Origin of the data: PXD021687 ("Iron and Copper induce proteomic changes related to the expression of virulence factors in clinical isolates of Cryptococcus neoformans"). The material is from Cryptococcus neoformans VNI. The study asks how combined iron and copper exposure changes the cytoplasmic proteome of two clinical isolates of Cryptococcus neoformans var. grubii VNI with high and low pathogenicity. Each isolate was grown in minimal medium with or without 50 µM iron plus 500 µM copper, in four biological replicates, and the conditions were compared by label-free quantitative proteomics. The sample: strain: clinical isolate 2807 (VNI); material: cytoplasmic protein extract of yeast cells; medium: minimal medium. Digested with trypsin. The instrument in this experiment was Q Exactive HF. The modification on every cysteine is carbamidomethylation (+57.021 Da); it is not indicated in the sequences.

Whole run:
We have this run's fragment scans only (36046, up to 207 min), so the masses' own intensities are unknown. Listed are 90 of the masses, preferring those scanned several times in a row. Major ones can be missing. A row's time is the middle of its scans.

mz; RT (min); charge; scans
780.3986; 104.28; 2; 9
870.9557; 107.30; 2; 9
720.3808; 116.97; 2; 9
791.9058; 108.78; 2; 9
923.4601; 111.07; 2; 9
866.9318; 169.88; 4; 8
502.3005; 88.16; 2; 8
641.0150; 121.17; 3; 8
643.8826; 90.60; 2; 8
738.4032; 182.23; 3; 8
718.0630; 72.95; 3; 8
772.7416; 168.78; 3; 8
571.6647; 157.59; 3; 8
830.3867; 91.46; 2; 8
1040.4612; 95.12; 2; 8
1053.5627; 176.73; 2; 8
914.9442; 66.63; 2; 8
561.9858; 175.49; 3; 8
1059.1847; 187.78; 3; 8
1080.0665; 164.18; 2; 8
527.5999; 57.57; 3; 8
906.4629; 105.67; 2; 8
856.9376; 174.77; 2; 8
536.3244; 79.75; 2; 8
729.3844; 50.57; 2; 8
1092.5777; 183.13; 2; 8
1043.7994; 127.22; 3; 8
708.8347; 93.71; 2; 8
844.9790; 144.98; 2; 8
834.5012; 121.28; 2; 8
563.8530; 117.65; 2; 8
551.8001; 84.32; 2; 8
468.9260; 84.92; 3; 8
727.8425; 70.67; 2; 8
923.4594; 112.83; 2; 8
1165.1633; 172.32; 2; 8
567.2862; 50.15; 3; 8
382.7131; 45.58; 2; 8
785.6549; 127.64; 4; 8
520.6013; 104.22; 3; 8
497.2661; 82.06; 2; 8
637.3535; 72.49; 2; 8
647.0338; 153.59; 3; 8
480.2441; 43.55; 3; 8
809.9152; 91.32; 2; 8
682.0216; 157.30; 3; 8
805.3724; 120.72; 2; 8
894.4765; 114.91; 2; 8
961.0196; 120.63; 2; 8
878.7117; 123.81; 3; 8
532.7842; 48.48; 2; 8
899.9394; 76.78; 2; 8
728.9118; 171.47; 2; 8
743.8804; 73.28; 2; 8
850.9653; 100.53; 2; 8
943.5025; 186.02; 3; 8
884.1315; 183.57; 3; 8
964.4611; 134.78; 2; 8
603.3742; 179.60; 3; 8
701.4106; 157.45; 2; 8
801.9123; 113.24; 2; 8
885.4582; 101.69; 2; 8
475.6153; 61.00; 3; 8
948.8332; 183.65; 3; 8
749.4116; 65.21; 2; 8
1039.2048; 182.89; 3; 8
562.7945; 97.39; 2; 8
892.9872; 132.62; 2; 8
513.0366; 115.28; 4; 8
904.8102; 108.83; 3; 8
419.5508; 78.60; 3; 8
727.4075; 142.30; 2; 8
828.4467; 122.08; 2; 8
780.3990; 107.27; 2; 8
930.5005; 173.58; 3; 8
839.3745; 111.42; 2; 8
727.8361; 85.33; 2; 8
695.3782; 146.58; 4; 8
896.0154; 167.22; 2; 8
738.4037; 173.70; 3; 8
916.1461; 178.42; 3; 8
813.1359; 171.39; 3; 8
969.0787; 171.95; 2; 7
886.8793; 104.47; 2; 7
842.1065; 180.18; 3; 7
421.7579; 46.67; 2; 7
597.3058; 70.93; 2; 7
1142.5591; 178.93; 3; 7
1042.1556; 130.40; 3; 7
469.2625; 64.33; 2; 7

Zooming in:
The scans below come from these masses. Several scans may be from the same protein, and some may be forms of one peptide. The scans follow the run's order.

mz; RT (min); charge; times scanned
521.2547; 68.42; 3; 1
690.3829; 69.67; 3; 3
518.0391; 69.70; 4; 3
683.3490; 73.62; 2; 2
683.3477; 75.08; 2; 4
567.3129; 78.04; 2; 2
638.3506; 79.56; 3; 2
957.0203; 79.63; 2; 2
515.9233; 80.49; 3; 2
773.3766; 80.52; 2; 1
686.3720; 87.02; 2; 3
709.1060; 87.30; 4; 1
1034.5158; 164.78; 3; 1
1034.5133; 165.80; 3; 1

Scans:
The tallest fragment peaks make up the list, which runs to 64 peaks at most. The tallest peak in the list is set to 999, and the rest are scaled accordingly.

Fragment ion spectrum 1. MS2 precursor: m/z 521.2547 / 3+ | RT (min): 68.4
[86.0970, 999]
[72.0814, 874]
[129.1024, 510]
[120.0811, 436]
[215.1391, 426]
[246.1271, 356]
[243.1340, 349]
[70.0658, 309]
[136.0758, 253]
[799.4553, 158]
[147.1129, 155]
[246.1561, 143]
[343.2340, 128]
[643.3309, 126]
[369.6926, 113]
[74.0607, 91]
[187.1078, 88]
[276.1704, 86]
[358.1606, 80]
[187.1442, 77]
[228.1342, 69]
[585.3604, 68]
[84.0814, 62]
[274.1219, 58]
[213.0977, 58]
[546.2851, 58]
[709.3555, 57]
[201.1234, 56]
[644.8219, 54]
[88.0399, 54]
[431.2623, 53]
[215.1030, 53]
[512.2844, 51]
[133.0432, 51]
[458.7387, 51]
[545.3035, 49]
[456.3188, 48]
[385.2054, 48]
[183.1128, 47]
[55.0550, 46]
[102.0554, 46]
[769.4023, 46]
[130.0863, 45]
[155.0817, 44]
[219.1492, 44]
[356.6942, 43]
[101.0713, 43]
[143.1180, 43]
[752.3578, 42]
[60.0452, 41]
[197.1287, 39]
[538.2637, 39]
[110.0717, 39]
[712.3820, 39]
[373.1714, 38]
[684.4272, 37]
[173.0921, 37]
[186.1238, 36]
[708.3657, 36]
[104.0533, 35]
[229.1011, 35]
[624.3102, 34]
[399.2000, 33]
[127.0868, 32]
ID: CIGDVTFGPM[Oxidation]LAHK
Confidence: 0.90
Fragment annotation: immonium P 70.0658, immonium V 72.0814, y1^2 74.0607, immonium K-NH3 84.0814, immonium L/I 86.0970, immonium D 88.0399, immonium M 104.0533, immonium H 110.0717, immonium F 120.0811, int(GP-CO) 127.0868, y1-H2O 129.1024, y1-NH3 130.0863, a1 133.0432, y1 147.1129, int(GP) 155.0817, int(VT-H2O) 183.1128, int(DV-CO) 187.1078, int(VT) 201.1234, int(DV) 215.1030, a2 246.1271, b2 274.1219, y6^2 356.6942, int(GDVT) 373.1714, y7^2 385.2054, y8^2 458.7387, y12^2 644.8219, y6 712.3820, y7 769.4023

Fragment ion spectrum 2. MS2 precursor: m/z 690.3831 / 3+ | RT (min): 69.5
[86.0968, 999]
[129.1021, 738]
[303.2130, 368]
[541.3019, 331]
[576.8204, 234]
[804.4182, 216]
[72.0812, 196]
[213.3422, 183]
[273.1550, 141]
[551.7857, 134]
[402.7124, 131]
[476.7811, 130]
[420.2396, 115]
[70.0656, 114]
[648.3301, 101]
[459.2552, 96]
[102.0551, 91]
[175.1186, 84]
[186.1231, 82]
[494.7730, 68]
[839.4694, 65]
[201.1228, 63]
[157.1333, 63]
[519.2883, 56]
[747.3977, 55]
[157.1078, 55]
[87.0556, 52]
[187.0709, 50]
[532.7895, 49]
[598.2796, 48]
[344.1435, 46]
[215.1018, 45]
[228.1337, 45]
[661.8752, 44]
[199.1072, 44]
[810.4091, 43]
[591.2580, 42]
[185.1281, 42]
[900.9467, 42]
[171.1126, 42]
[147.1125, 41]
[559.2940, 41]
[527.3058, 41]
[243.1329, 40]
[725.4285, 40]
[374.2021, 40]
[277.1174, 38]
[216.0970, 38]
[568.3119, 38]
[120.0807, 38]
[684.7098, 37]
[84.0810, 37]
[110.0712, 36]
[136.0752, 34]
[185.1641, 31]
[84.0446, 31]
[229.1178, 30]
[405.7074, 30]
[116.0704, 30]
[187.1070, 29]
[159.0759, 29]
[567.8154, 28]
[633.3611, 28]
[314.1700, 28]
ID: RPVTTGLNLEAIGVETDKR
Confidence: 0.99
Fragment annotation: immonium P 70.0656, immonium V 72.0812, immonium E-H2O 84.0446, immonium K-NH3 84.0810, immonium L/I 86.0968, immonium N 87.0556, immonium E 102.0551, y1-H2O 157.1078, int(AI-CO) 157.1333, int(TG) 159.0759, int(GL) 171.1126, y1 175.1186, int(AI) 185.1281, int(VT) 201.1228, int(LN) 228.1337, int(VE) 229.1178, int(LE) 243.1329, y2 303.2130, int(LEA) 314.1700, y6^2 374.2021, y7^2 402.7124, b8^2 420.2396, y8^2 459.2552, b9^2 476.7811, y9^2 494.7730, y4 519.2883, b10-NH3^2 532.7895, b10^2 541.3019, y10^2 559.2940, b11-H2O^2 567.8154, b11-NH3^2 568.3119, b11^2 576.8204, b12^2 633.3611, y5 648.3301, b13^2 661.8752, prec-NH3^3 684.7098, b7 725.4285, y6 747.3977, y7 804.4182, b8 839.4694

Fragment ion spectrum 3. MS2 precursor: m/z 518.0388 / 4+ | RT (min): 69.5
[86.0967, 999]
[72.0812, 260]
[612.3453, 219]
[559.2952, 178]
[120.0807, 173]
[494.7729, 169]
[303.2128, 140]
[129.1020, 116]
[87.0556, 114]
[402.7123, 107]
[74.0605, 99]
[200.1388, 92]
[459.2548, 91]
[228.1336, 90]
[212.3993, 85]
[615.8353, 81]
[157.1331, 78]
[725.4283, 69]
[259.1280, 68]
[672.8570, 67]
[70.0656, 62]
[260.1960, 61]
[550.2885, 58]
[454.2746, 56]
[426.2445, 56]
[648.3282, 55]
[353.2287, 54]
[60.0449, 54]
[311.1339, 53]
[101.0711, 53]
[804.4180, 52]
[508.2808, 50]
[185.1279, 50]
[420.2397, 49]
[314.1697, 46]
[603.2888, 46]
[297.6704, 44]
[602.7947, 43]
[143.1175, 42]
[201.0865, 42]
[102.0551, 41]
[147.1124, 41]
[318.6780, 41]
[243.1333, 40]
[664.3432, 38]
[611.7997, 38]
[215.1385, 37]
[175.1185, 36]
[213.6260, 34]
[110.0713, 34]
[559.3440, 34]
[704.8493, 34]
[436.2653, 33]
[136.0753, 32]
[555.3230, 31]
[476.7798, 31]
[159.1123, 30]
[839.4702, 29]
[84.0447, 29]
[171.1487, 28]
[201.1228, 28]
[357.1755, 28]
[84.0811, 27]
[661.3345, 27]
The same neutral mass as scan 2, in a different charge state and at about the same time. Shared peaks include that scan's y1, y2, y5, y7, y7^2, y8^2, y9^2 and y10^2.
ID: RPVTTGLNLEAIGVETDKR
Confidence: 0.99
Fragment annotation: immonium P 70.0656, immonium V 72.0812, immonium T 74.0605, immonium E-H2O 84.0447, immonium K-NH3 84.0811, immonium L/I 86.0967, immonium N 87.0556, immonium E 102.0551, int(AI-CO) 157.1331, y1 175.1185, int(AI) 185.1279, int(LN-CO) 200.1388, int(EA) 201.0865, int(VT) 201.1228, int(LE-CO) 215.1385, int(LN) 228.1336, int(LE) 243.1333, b6-H2O^2 297.6704, y2 303.2128, int(LEA) 314.1697, b3 353.2287, int(NLE) 357.1755, y7^2 402.7123, b8^2 420.2397, b4-H2O 436.2653, b4 454.2746, y8^2 459.2548, b9^2 476.7798, y9^2 494.7729, y10-H2O^2 550.2885, b5 555.3230, y10^2 559.2952, b6 612.3453, y11^2 615.8353, y5 648.3282, y12-NH3^2 664.3432, y12^2 672.8570, b7 725.4283, y7 804.4180, b8 839.4702

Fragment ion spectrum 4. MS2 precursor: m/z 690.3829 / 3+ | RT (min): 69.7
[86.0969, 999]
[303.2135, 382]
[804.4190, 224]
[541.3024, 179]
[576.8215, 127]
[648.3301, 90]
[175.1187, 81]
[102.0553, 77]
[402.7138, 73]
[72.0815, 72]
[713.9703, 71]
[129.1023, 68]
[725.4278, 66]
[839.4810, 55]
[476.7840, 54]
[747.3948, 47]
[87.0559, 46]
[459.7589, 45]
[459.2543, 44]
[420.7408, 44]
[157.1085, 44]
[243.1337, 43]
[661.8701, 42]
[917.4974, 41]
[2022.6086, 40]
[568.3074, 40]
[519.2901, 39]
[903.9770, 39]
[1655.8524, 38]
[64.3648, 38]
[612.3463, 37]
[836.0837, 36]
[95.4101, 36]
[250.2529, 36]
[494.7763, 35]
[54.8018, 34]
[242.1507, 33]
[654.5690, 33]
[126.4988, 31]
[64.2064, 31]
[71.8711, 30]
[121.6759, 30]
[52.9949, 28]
The same precursor as scan 2 and at about the same time. Shared peaks include that scan's y2, y4, y5, y6, y7, y7^2, y8^2 and y9^2.
ID: RPVTTGLNLEAIGVETDKR
Confidence: 0.99
Fragment annotation: immonium V 72.0815, immonium L/I 86.0969, immonium N 87.0559, immonium E 102.0553, y1-H2O 157.1085, y1 175.1187, int(AIG) 242.1507, int(LE) 243.1337, y2 303.2135, y7^2 402.7138, y8^2 459.2543, y8^2 M+1 459.7589, b9^2 476.7840, y9^2 494.7763, y4 519.2901, b10^2 541.3024, b11-NH3^2 568.3074, b11^2 576.8215, b6 612.3463, y5 648.3301, b13^2 661.8701, b7 725.4278, y6 747.3948, y7 804.4190, b8 839.4810, y8 917.4974

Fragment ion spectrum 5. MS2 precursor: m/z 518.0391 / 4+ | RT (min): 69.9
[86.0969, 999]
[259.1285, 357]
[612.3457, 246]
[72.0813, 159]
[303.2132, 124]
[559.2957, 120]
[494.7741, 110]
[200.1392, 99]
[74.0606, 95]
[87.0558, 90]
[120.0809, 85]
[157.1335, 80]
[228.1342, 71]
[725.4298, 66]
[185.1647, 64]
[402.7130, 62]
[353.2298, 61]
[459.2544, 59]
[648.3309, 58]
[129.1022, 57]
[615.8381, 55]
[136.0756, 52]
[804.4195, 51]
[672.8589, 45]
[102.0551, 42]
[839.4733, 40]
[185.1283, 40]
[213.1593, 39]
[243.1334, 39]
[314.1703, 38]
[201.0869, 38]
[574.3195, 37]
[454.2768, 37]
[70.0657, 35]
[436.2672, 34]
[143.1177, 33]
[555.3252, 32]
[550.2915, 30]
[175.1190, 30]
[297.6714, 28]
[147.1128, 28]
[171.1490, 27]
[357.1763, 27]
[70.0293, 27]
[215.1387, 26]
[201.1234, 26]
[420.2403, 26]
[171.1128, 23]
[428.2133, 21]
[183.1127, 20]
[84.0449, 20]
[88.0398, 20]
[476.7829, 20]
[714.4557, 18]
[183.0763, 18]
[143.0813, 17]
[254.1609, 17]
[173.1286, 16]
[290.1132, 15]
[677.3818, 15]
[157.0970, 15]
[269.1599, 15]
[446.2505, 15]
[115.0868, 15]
Same neutral mass as scan 2, at another charge and at about the same time. The peaks in common include that scan's y1, y2, y5, y7, y7^2, y8^2, y9^2 and y10^2.
ID: RPVTTGLNLEAIGVETDKR
Confidence: 0.99
Fragment annotation: immonium P 70.0657, immonium V 72.0813, immonium T 74.0606, immonium E-H2O 84.0449, immonium L/I 86.0969, immonium N 87.0558, immonium D 88.0398, immonium E 102.0551, int(GV-CO) 129.1022, int(GL-CO) 143.1177, int(GV) 157.0970, int(AI-CO) 157.1335, int(GL) 171.1128, int(VT-CO) 173.1286, y1 175.1190, int(EA-H2O) 183.0763, int(VT-H2O) 183.1127, int(AI) 185.1283, int(LN-CO) 200.1392, int(EA) 201.0869, int(VT) 201.1234, int(LE-CO) 215.1387, int(LN) 228.1342, int(LE) 243.1334, b2 254.1609, b5-H2O^2 269.1599, b6-H2O^2 297.6714, y2 303.2132, int(LEA) 314.1703, b3 353.2298, int(NLE) 357.1763, y7^2 402.7130, b8^2 420.2403, int(NLEA) 428.2133, b4-H2O 436.2672, b4 454.2768, y8^2 459.2544, b9^2 476.7829, y9^2 494.7741, y10-H2O^2 550.2915, b5 555.3252, y10^2 559.2957, b6 612.3457, y11^2 615.8381, y5 648.3309, y12^2 672.8589, b7 725.4298, y7 804.4195, b8 839.4733

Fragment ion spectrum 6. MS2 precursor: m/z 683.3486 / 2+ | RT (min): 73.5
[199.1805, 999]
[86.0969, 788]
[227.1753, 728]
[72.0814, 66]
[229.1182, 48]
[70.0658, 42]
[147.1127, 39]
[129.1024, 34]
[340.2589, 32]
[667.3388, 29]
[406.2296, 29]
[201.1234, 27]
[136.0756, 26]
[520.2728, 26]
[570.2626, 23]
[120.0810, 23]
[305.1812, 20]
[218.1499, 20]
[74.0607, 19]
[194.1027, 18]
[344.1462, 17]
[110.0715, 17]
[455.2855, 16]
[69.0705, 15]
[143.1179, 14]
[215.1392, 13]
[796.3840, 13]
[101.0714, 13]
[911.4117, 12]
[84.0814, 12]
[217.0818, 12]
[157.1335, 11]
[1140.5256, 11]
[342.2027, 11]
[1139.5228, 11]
ID: IIIDDEFNTSAK
Confidence: 0.99
Fragment annotation: immonium T 74.0607, immonium K-NH3 84.0814, immonium L/I 86.0969, immonium F 120.0810, y1-H2O 129.1024, y1 147.1127, a2 199.1805, y2-NH3 201.1234, y2 218.1499, b2 227.1753, int(ID) 229.1182, y3 305.1812, b3 340.2589, int(IID) 342.2027, int(IDD) 344.1462, y4 406.2296, b4 455.2855, y5 520.2728, y10^2 570.2626, y6 667.3388, y7 796.3840, y8 911.4117, y10 1139.5228, y10 M+1 1140.5256

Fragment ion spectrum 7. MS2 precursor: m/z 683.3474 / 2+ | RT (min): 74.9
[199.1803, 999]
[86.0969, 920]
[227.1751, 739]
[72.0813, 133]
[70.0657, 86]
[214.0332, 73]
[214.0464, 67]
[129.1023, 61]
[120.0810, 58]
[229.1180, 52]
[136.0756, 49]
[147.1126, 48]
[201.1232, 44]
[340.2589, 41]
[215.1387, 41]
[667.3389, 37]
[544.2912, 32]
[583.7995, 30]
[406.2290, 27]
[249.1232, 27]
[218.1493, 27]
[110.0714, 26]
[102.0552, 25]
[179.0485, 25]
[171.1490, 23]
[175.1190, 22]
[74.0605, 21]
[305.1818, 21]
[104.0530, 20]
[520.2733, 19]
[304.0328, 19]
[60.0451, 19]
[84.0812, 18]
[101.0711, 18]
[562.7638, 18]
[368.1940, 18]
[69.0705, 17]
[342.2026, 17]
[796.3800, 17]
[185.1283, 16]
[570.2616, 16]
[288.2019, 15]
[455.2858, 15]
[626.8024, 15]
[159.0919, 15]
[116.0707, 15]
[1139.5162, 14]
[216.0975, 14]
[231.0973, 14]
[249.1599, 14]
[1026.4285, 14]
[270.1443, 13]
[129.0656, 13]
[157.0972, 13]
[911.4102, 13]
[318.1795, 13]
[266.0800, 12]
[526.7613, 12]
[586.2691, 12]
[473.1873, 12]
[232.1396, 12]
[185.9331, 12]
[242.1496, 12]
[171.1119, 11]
Same precursor as scan 6. Shared peaks include scan 6's y3, y4, y5, y6, y7, y8, y10 and y10^2.
ID: IIIDDEFNTSAK
Confidence: 0.99
Fragment annotation: immonium S 60.0451, immonium T 74.0605, immonium K-NH3 84.0812, immonium L/I 86.0969, immonium E 102.0552, immonium F 120.0810, y1-H2O 129.1023, y1 147.1126, a2 199.1803, y2-NH3 201.1232, int(NT) 216.0975, y2 218.1493, b2 227.1751, int(ID) 229.1180, y3 305.1818, b3 340.2589, int(IID) 342.2026, y4 406.2290, b4 455.2858, int(IDDE) 473.1873, y5 520.2733, y10^2 570.2616, y11^2 626.8024, y6 667.3389, y7 796.3800, y8 911.4102, y9 1026.4285, y10 1139.5162

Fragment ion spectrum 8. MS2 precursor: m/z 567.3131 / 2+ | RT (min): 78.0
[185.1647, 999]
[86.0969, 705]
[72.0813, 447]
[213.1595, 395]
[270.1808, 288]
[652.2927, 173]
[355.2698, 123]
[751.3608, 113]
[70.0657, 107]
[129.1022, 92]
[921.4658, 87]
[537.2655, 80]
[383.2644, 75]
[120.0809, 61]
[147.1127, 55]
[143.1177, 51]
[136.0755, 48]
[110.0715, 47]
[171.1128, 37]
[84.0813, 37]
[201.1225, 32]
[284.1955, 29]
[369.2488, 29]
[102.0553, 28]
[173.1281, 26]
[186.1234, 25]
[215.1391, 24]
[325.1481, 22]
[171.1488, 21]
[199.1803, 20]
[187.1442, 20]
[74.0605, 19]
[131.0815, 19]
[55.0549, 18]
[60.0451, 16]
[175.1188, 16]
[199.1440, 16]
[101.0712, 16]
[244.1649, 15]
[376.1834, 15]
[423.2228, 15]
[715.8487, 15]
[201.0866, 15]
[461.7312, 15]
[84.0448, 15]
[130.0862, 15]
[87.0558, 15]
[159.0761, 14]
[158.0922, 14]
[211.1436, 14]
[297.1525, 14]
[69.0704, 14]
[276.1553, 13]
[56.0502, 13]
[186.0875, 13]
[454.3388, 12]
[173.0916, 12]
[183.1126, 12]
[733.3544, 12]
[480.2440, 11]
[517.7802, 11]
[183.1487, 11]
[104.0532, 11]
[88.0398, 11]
ID: unassigned

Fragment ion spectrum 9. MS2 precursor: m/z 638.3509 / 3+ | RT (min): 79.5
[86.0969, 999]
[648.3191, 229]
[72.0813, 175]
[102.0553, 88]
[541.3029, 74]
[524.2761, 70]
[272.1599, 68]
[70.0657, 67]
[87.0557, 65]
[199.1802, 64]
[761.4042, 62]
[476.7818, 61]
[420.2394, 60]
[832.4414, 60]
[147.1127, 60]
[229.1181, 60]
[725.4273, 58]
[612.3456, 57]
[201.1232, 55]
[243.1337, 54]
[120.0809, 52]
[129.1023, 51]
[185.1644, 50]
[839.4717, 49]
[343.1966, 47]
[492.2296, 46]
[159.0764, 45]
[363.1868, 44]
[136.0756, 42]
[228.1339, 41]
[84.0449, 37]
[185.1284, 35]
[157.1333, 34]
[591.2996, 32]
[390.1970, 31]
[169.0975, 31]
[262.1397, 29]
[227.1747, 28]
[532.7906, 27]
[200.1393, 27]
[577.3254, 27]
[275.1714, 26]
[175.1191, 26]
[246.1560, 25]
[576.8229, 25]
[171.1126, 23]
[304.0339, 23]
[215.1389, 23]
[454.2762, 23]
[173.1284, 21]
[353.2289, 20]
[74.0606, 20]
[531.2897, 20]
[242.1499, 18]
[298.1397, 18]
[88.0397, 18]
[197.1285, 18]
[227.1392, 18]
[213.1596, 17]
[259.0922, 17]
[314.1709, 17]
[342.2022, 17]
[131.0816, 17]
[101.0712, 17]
Against scan 3, this peptide measures about 156.10 Da lighter. The peaks in common include scan 3's b3, b4, b6, b7, b8, b8^2 and b9^2. Shifted by that mass: scan 3's y2 to 147.1127 (y1 here), y5 to 492.2296 (y4 here), y7 to 648.3191 (y6 here).
ID: RPVTTGLNLEAIGVETDK
Confidence: 0.99
Fragment annotation: immonium P 70.0657, immonium V 72.0813, y1^2 74.0606, immonium E-H2O 84.0449, immonium L/I 86.0969, immonium N 87.0557, immonium D 88.0397, immonium E 102.0553, y1-H2O 129.1023, int(TG-CO) 131.0816, y1 147.1127, int(AI-CO) 157.1333, int(TG) 159.0764, int(GL) 171.1126, int(VT-CO) 173.1284, int(AI) 185.1284, int(PV) 197.1285, int(LN-CO) 200.1393, int(VT) 201.1232, int(LE-CO) 215.1389, int(LN) 228.1339, int(VE) 229.1181, int(AIG) 242.1499, int(LE) 243.1337, y2 262.1397, int(TGL) 272.1599, int(LEA) 314.1709, b3 353.2289, y3 363.1868, b8^2 420.2394, b4 454.2762, b9^2 476.7818, y4 492.2296, b10-NH3^2 532.7906, b10^2 541.3029, b11^2 576.8229, b11^2 M+1 577.3254, y5 591.2996, b6 612.3456, y6 648.3191, b7 725.4273, y7 761.4042, y8 832.4414, b8 839.4717

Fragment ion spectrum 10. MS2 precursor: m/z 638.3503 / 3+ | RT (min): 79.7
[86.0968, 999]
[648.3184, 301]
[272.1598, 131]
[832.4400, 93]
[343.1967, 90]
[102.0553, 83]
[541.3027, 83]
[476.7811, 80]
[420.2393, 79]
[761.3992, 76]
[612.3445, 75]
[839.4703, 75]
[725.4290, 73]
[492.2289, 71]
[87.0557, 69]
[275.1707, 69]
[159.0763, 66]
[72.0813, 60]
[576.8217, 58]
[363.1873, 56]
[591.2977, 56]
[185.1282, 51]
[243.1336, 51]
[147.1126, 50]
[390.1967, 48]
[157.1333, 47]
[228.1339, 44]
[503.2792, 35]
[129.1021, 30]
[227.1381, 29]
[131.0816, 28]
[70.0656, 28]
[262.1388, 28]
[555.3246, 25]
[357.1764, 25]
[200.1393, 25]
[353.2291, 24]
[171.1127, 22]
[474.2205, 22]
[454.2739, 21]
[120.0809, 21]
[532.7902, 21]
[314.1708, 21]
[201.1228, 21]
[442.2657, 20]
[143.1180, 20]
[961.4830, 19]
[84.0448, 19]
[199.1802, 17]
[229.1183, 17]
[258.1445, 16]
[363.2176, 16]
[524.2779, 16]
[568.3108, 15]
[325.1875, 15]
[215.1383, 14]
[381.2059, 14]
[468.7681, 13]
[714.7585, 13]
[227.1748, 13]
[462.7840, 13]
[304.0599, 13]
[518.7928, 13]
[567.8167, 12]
The same precursor as scan 9 and at about the same time. Recurring here: that scan's y1, y2, y3, y4, y5, y6, y7 and y8.
ID: RPVTTGLNLEAIGVETDK
Confidence: 0.99
Fragment annotation: immonium P 70.0656, immonium V 72.0813, immonium E-H2O 84.0448, immonium L/I 86.0968, immonium N 87.0557, immonium E 102.0553, y1-H2O 129.1021, int(TG-CO) 131.0816, int(GL-CO) 143.1180, y1 147.1126, int(AI-CO) 157.1333, int(TG) 159.0763, int(GL) 171.1127, int(AI) 185.1282, int(LN-CO) 200.1393, int(VT) 201.1228, int(LE-CO) 215.1383, int(LN) 228.1339, int(VE) 229.1183, int(LE) 243.1336, y2 262.1388, int(TGL) 272.1598, int(LEA) 314.1708, b3 353.2291, int(NLE) 357.1764, y3 363.1873, b7^2 363.2176, y7^2 381.2059, b8^2 420.2393, b4 454.2739, y4-H2O 474.2205, b9^2 476.7811, y4 492.2289, b10-NH3^2 532.7902, b10^2 541.3027, b5 555.3246, b11-H2O^2 567.8167, b11-NH3^2 568.3108, b11^2 576.8217, y5 591.2977, b6 612.3445, y6 648.3184, b7 725.4290, y7 761.3992, y8 832.4400, b8 839.4703, y9 961.4830

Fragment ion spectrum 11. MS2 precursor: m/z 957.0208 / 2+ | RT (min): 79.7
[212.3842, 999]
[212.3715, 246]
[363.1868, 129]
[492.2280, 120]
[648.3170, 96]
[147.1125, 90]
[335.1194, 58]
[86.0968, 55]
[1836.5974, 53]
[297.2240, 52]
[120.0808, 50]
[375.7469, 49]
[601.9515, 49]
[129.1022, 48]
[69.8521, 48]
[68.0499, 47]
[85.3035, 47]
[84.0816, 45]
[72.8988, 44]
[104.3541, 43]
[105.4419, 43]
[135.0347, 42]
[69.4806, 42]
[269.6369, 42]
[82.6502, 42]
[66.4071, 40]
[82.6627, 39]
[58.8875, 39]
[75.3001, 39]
The same neutral mass as scan 10, in a different charge state and at about the same time. The peaks in common include scan 10's y1, y3, y4 and y6.
ID: RPVTTGLNLEAIGVETDK
Confidence: 0.60
Fragment annotation: immonium K-NH3 84.0816, immonium L/I 86.0968, y1-H2O 129.1022, y1 147.1125, y3 363.1868, y4 492.2280, y6 648.3170

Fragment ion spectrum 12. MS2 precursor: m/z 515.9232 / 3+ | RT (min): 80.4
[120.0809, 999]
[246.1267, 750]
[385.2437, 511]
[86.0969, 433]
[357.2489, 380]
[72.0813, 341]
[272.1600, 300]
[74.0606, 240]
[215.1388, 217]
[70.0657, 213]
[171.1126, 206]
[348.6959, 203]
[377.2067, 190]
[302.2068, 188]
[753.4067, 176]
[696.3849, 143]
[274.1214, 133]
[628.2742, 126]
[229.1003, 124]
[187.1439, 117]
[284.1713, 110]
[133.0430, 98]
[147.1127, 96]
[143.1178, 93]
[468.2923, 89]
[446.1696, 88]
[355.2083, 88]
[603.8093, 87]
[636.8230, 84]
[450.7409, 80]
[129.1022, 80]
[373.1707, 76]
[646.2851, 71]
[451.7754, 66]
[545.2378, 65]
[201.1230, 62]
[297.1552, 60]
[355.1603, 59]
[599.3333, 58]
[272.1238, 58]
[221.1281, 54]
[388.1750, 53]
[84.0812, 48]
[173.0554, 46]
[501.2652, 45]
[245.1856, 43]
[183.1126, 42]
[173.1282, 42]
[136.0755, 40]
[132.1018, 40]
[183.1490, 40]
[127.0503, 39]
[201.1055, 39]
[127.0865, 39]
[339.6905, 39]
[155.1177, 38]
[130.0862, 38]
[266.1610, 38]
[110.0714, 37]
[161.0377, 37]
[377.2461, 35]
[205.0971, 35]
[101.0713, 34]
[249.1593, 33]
Against scan 1, the neutral mass is about 15.99 Da lighter. Shared peaks include that scan's b2, y1 and y1^2. Shifted by that mass, divided by the ion's charge: that scan's y6 to 696.3849, y6^2 to 348.6959, y7 to 753.4067, y7^2 to 377.2067, y8^2 to 450.7409.
ID: CIGDVTFGPMLAHK
Confidence: 0.99
Fragment annotation: immonium P 70.0657, immonium V 72.0813, y1^2 74.0606, immonium K-NH3 84.0812, immonium L/I 86.0969, immonium H 110.0714, immonium F 120.0809, y1-H2O 129.1022, y1-NH3 130.0862, a1 133.0430, int(IG-CO) 143.1178, y1 147.1127, int(IG) 171.1126, int(GD) 173.0554, int(VT-CO) 173.1282, int(VT-H2O) 183.1126, int(PM-CO) 201.1055, int(VT) 201.1230, int(FG) 205.0971, int(PM) 229.1003, a2 246.1267, y2-H2O 266.1610, int(GDV) 272.1238, b2 274.1214, y2 284.1713, y6^2 348.6959, y3 355.2083, int(GDVT) 373.1707, y7^2 377.2067, b4 446.1696, y8^2 450.7409, y4 468.2923, y9^2 501.2652, b5 545.2378, y5 599.3333, b6-H2O 628.2742, y12^2 636.8230, b6 646.2851, y6 696.3849, y7 753.4067

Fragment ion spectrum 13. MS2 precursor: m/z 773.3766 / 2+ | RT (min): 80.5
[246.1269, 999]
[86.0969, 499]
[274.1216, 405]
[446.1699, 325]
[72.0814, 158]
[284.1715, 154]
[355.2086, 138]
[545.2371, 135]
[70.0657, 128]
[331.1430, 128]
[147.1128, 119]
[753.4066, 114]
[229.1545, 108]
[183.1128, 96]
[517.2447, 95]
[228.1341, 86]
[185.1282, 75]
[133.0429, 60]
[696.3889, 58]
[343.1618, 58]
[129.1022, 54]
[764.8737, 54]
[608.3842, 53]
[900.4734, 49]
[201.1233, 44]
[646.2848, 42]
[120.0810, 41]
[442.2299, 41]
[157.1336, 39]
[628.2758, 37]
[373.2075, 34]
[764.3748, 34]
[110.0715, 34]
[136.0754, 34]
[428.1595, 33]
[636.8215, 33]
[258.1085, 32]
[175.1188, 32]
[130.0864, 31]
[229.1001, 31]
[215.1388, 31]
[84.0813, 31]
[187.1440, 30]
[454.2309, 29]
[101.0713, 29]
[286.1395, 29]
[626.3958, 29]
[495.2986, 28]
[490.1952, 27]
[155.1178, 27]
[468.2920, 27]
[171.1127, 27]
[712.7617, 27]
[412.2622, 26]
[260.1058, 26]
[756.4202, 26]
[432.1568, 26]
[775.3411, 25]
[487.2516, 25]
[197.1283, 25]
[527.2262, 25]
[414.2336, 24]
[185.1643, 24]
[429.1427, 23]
Same neutral mass as scan 12, at another charge and at about the same time. Recurring here: scan 12's b6, y1, y2, y3, y4, y6, y7 and y12^2.
ID: CIGDVTFGPMLAHK
Confidence: 0.90
Fragment annotation: immonium P 70.0657, immonium V 72.0814, immonium K-NH3 84.0813, immonium L/I 86.0969, immonium H 110.0715, immonium F 120.0810, y1-H2O 129.1022, y1-NH3 130.0864, a1 133.0429, y1 147.1128, int(LA-CO) 157.1336, int(IG) 171.1127, int(VT-H2O) 183.1128, int(LA) 185.1282, int(VT) 201.1233, int(PM) 229.1001, a2 246.1269, b2 274.1216, y2 284.1715, int(IGD) 286.1395, b3 331.1430, y3 355.2086, b4-H2O 428.1595, y8-NH3^2 442.2299, b4 446.1699, y4 468.2920, a5 517.2447, b5-H2O 527.2262, b5 545.2371, b6-H2O 628.2758, y12^2 636.8215, b6 646.2848, y6 696.3889, y7 753.4066, prec-H2O^2 764.3748, prec-NH3^2 764.8737, b7-H2O 775.3411, y8 900.4734

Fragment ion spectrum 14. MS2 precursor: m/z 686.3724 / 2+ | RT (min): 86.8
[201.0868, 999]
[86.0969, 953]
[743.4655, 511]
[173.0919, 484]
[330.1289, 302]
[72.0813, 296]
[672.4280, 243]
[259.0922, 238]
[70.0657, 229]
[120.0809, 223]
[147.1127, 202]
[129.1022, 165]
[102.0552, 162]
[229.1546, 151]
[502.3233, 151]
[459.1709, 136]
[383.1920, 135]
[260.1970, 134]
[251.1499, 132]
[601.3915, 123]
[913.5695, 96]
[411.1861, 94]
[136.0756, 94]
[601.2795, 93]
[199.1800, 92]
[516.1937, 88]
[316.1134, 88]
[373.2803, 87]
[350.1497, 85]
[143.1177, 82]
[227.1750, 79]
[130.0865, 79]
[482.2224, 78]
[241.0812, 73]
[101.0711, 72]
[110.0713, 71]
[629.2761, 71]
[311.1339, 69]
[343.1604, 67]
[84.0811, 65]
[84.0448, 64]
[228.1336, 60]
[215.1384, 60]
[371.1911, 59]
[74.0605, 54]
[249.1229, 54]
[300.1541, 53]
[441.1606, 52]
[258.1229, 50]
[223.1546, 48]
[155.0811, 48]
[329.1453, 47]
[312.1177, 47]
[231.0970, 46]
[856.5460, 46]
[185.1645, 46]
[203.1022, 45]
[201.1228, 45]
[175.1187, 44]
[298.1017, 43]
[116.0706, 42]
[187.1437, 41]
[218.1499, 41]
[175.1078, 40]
ID: AEEEGIAAVEILK
Confidence: 0.99
Fragment annotation: immonium V 72.0813, immonium E-H2O 84.0448, immonium K-NH3 84.0811, immonium L/I 86.0969, immonium E 102.0552, y1-H2O 129.1022, y1-NH3 130.0865, y1 147.1127, a2 173.0919, int(IL-CO) 199.1800, b2 201.0868, int(IL) 227.1750, int(EE-CO) 231.0970, int(EE-H2O) 241.0812, int(EE) 259.0922, y2 260.1970, int(EEG-H2O) 298.1017, int(EGI) 300.1541, b3-H2O 312.1177, int(EEG) 316.1134, b3 330.1289, int(EGIA) 371.1911, y3 373.2803, b4-H2O 441.1606, b4 459.1709, y4 502.3233, b5 516.1937, a6 601.2795, y5 601.3915, b6 629.2761, y6 672.4280, y7 743.4655, y8 856.5460, y9 913.5695

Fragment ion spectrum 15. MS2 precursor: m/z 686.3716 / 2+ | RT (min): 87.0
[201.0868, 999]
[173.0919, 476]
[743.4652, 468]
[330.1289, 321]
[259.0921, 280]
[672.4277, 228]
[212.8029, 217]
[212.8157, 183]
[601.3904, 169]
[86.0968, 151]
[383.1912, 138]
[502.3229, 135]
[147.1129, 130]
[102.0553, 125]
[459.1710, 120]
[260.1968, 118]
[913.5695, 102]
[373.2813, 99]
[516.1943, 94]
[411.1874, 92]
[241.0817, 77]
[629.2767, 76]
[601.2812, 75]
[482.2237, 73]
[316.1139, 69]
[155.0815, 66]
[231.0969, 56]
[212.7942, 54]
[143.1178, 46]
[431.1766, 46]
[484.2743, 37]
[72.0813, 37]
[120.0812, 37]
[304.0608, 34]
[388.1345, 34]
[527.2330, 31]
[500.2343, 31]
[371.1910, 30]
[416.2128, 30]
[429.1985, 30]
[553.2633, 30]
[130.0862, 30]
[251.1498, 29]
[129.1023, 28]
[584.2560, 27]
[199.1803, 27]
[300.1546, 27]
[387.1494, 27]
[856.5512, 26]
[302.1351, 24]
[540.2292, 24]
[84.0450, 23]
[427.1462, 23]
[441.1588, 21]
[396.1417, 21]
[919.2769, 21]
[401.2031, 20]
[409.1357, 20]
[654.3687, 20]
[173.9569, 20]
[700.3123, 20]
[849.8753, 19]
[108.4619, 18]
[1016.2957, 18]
Same precursor as scan 14 and at about the same time. Recurring here: scan 14's y2, y3, y4, y5, y6, y7, y8 and y9.
ID: AEEEGIAAVEILK
Confidence: 0.99
Fragment annotation: immonium V 72.0813, immonium E-H2O 84.0450, immonium L/I 86.0968, immonium E 102.0553, y1-H2O 129.1023, y1-NH3 130.0862, y1 147.1129, a2 173.0919, b2 201.0868, int(EE-CO) 231.0969, int(EE-H2O) 241.0817, int(EE) 259.0921, y2 260.1968, int(EGI) 300.1546, a3 302.1351, int(EEG) 316.1139, b3 330.1289, int(EGIA) 371.1910, y3 373.2813, int(EEE) 388.1345, int(EEGI) 429.1985, a4 431.1766, b4-H2O 441.1588, b4 459.1710, y4 502.3229, b5 516.1943, a6 601.2812, y5 601.3904, b6 629.2767, y6 672.4277, b7 700.3123, y7 743.4652, y8 856.5512, y9 913.5695

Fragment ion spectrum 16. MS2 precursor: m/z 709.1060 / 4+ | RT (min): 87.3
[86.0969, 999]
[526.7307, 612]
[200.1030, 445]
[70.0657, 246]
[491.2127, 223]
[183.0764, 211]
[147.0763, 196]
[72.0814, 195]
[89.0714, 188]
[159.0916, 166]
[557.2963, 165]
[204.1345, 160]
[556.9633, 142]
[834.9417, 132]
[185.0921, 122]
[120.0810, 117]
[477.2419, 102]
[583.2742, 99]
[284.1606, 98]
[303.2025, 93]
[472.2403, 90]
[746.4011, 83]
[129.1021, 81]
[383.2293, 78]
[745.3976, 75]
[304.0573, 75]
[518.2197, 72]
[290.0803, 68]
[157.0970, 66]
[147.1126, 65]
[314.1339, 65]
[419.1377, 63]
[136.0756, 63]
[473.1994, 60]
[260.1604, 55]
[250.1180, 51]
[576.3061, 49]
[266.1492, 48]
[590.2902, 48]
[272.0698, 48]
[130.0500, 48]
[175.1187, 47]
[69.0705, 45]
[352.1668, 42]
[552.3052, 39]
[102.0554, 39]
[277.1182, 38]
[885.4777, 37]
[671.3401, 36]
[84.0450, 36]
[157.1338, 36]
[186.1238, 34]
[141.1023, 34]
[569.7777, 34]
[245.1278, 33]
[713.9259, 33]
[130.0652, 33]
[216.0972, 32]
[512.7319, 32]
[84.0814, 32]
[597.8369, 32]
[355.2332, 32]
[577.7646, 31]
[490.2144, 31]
ID: TGHGHVNYDAIPSVVYTHPEVAWVGK
Confidence: 0.90
Fragment annotation: immonium P 70.0657, immonium V 72.0814, immonium E-H2O 84.0450, immonium K-NH3 84.0814, immonium L/I 86.0969, immonium E 102.0554, y1-H2O 129.1021, immonium Y 136.0756, y1 147.1126, int(VG) 157.0970, immonium W 159.0916, int(PS) 185.0921, y2-H2O 186.1238, y2 204.1345, int(PSV-H2O) 266.1492, int(PSV) 284.1606, y3 303.2025, b7^2 352.1668, int(PSVV) 383.2293, b5 490.2144, b9^2 491.2127, b10-NH3^2 518.2197, b10^2 526.7307, y15^3 556.9633, y15^3 M+1 557.2963, b11^2 583.2742, y15^2 834.9417, y8 885.4777

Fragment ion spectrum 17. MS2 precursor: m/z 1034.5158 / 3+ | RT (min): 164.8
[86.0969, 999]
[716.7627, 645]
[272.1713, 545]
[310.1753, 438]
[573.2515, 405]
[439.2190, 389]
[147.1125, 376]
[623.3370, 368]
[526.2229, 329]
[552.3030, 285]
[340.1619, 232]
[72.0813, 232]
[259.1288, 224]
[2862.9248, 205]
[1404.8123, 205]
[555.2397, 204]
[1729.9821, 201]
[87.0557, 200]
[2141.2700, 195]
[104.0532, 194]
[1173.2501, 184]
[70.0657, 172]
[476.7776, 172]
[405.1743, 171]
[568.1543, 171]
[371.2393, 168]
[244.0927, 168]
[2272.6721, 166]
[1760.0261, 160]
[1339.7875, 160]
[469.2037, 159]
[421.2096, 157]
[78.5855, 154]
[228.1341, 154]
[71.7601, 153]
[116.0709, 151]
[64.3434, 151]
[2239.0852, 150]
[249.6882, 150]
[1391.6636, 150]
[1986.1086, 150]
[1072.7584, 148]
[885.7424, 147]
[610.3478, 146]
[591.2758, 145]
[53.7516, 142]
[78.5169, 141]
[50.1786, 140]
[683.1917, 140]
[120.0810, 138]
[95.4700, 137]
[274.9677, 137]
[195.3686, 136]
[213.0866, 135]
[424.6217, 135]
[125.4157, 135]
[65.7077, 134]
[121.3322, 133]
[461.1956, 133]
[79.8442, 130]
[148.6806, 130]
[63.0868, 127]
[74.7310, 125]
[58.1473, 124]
ID: ETDQVLGCHIIGPNAGEMIASATLALEYK
Confidence: 0.60
Fragment annotation: immonium P 70.0657, immonium V 72.0813, immonium L/I 86.0969, immonium N 87.0557, immonium M 104.0532, y1 147.1125, b2-H2O 213.0866, y2 310.1753, int(GPNA) 340.1619, y3-H2O 421.2096, y3 439.2190, int(PNAGE) 469.2037, y4 552.3030, b5-H2O 555.2397, b5 573.2515, y5 623.3370

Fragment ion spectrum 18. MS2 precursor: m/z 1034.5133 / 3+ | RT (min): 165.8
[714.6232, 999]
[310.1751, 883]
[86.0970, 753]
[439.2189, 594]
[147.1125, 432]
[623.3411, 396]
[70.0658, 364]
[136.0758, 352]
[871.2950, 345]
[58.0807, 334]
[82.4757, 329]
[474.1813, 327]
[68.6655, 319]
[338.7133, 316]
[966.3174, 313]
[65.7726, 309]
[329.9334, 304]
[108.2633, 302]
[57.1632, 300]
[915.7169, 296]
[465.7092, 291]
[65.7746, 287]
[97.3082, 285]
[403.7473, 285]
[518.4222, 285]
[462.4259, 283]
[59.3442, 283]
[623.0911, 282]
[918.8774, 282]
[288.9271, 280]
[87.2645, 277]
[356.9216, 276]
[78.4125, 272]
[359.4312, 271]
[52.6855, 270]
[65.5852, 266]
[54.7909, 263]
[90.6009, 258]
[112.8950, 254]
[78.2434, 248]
ID: ETDQVLGCHIIGPNAGEMIASATLALEYK
Confidence: 0.60
Fragment annotation: immonium P 70.0658, immonium L/I 86.0970, immonium Y 136.0758, y1 147.1125, y2 310.1751, y3 439.2189, b4 474.1813, y5 623.3411

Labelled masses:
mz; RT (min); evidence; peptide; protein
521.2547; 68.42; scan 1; CIGDVTFGPM[Oxidation]LAHK; Dihydrolipoyl dehydrogenase (J9VKA9)
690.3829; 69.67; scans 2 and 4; RPVTTGLNLEAIGVETDKR; Dihydrolipoyl dehydrogenase (J9VKA9)
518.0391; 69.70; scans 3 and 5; RPVTTGLNLEAIGVETDKR; Dihydrolipoyl dehydrogenase (J9VKA9)
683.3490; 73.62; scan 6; IIIDDEFNTSAK; Dihydrolipoyl dehydrogenase (J9VKA9)
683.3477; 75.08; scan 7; IIIDDEFNTSAK; Dihydrolipoyl dehydrogenase (J9VKA9)
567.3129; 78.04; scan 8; not assigned; -
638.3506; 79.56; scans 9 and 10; RPVTTGLNLEAIGVETDK; Dihydrolipoyl dehydrogenase (J9VKA9)
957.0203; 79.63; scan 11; RPVTTGLNLEAIGVETDK (uncertain); Dihydrolipoyl dehydrogenase (J9VKA9), if the peptide is right
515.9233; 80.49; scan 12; CIGDVTFGPMLAHK; Dihydrolipoyl dehydrogenase (J9VKA9)
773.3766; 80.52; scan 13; CIGDVTFGPMLAHK; Dihydrolipoyl dehydrogenase (J9VKA9)
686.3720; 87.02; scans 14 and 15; AEEEGIAAVEILK; Dihydrolipoyl dehydrogenase (J9VKA9)
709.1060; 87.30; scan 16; TGHGHVNYDAIPSVVYTHPEVAWVGK; Dihydrolipoyl dehydrogenase (J9VKA9)
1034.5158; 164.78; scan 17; ETDQVLGCHIIGPNAGEMIASATLALEYK (uncertain); Dihydrolipoyl dehydrogenase (J9VKA9), if the peptide is right
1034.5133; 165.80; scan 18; ETDQVLGCHIIGPNAGEMIASATLALEYK (uncertain); Dihydrolipoyl dehydrogenase (J9VKA9), if the peptide is right

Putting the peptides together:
- Scans 1, 2, 3, 4, 5, 6, 7, 9, 10, 12, 13, 14, 15 and 16: 6 peptides of Dihydrolipoyl dehydrogenase (CNAG_07004, J9VKA9). These scans cover residues 319-337, 340-351 and 355-407 of its 511 residues. Scans 11, 17 and 18 may belong here too.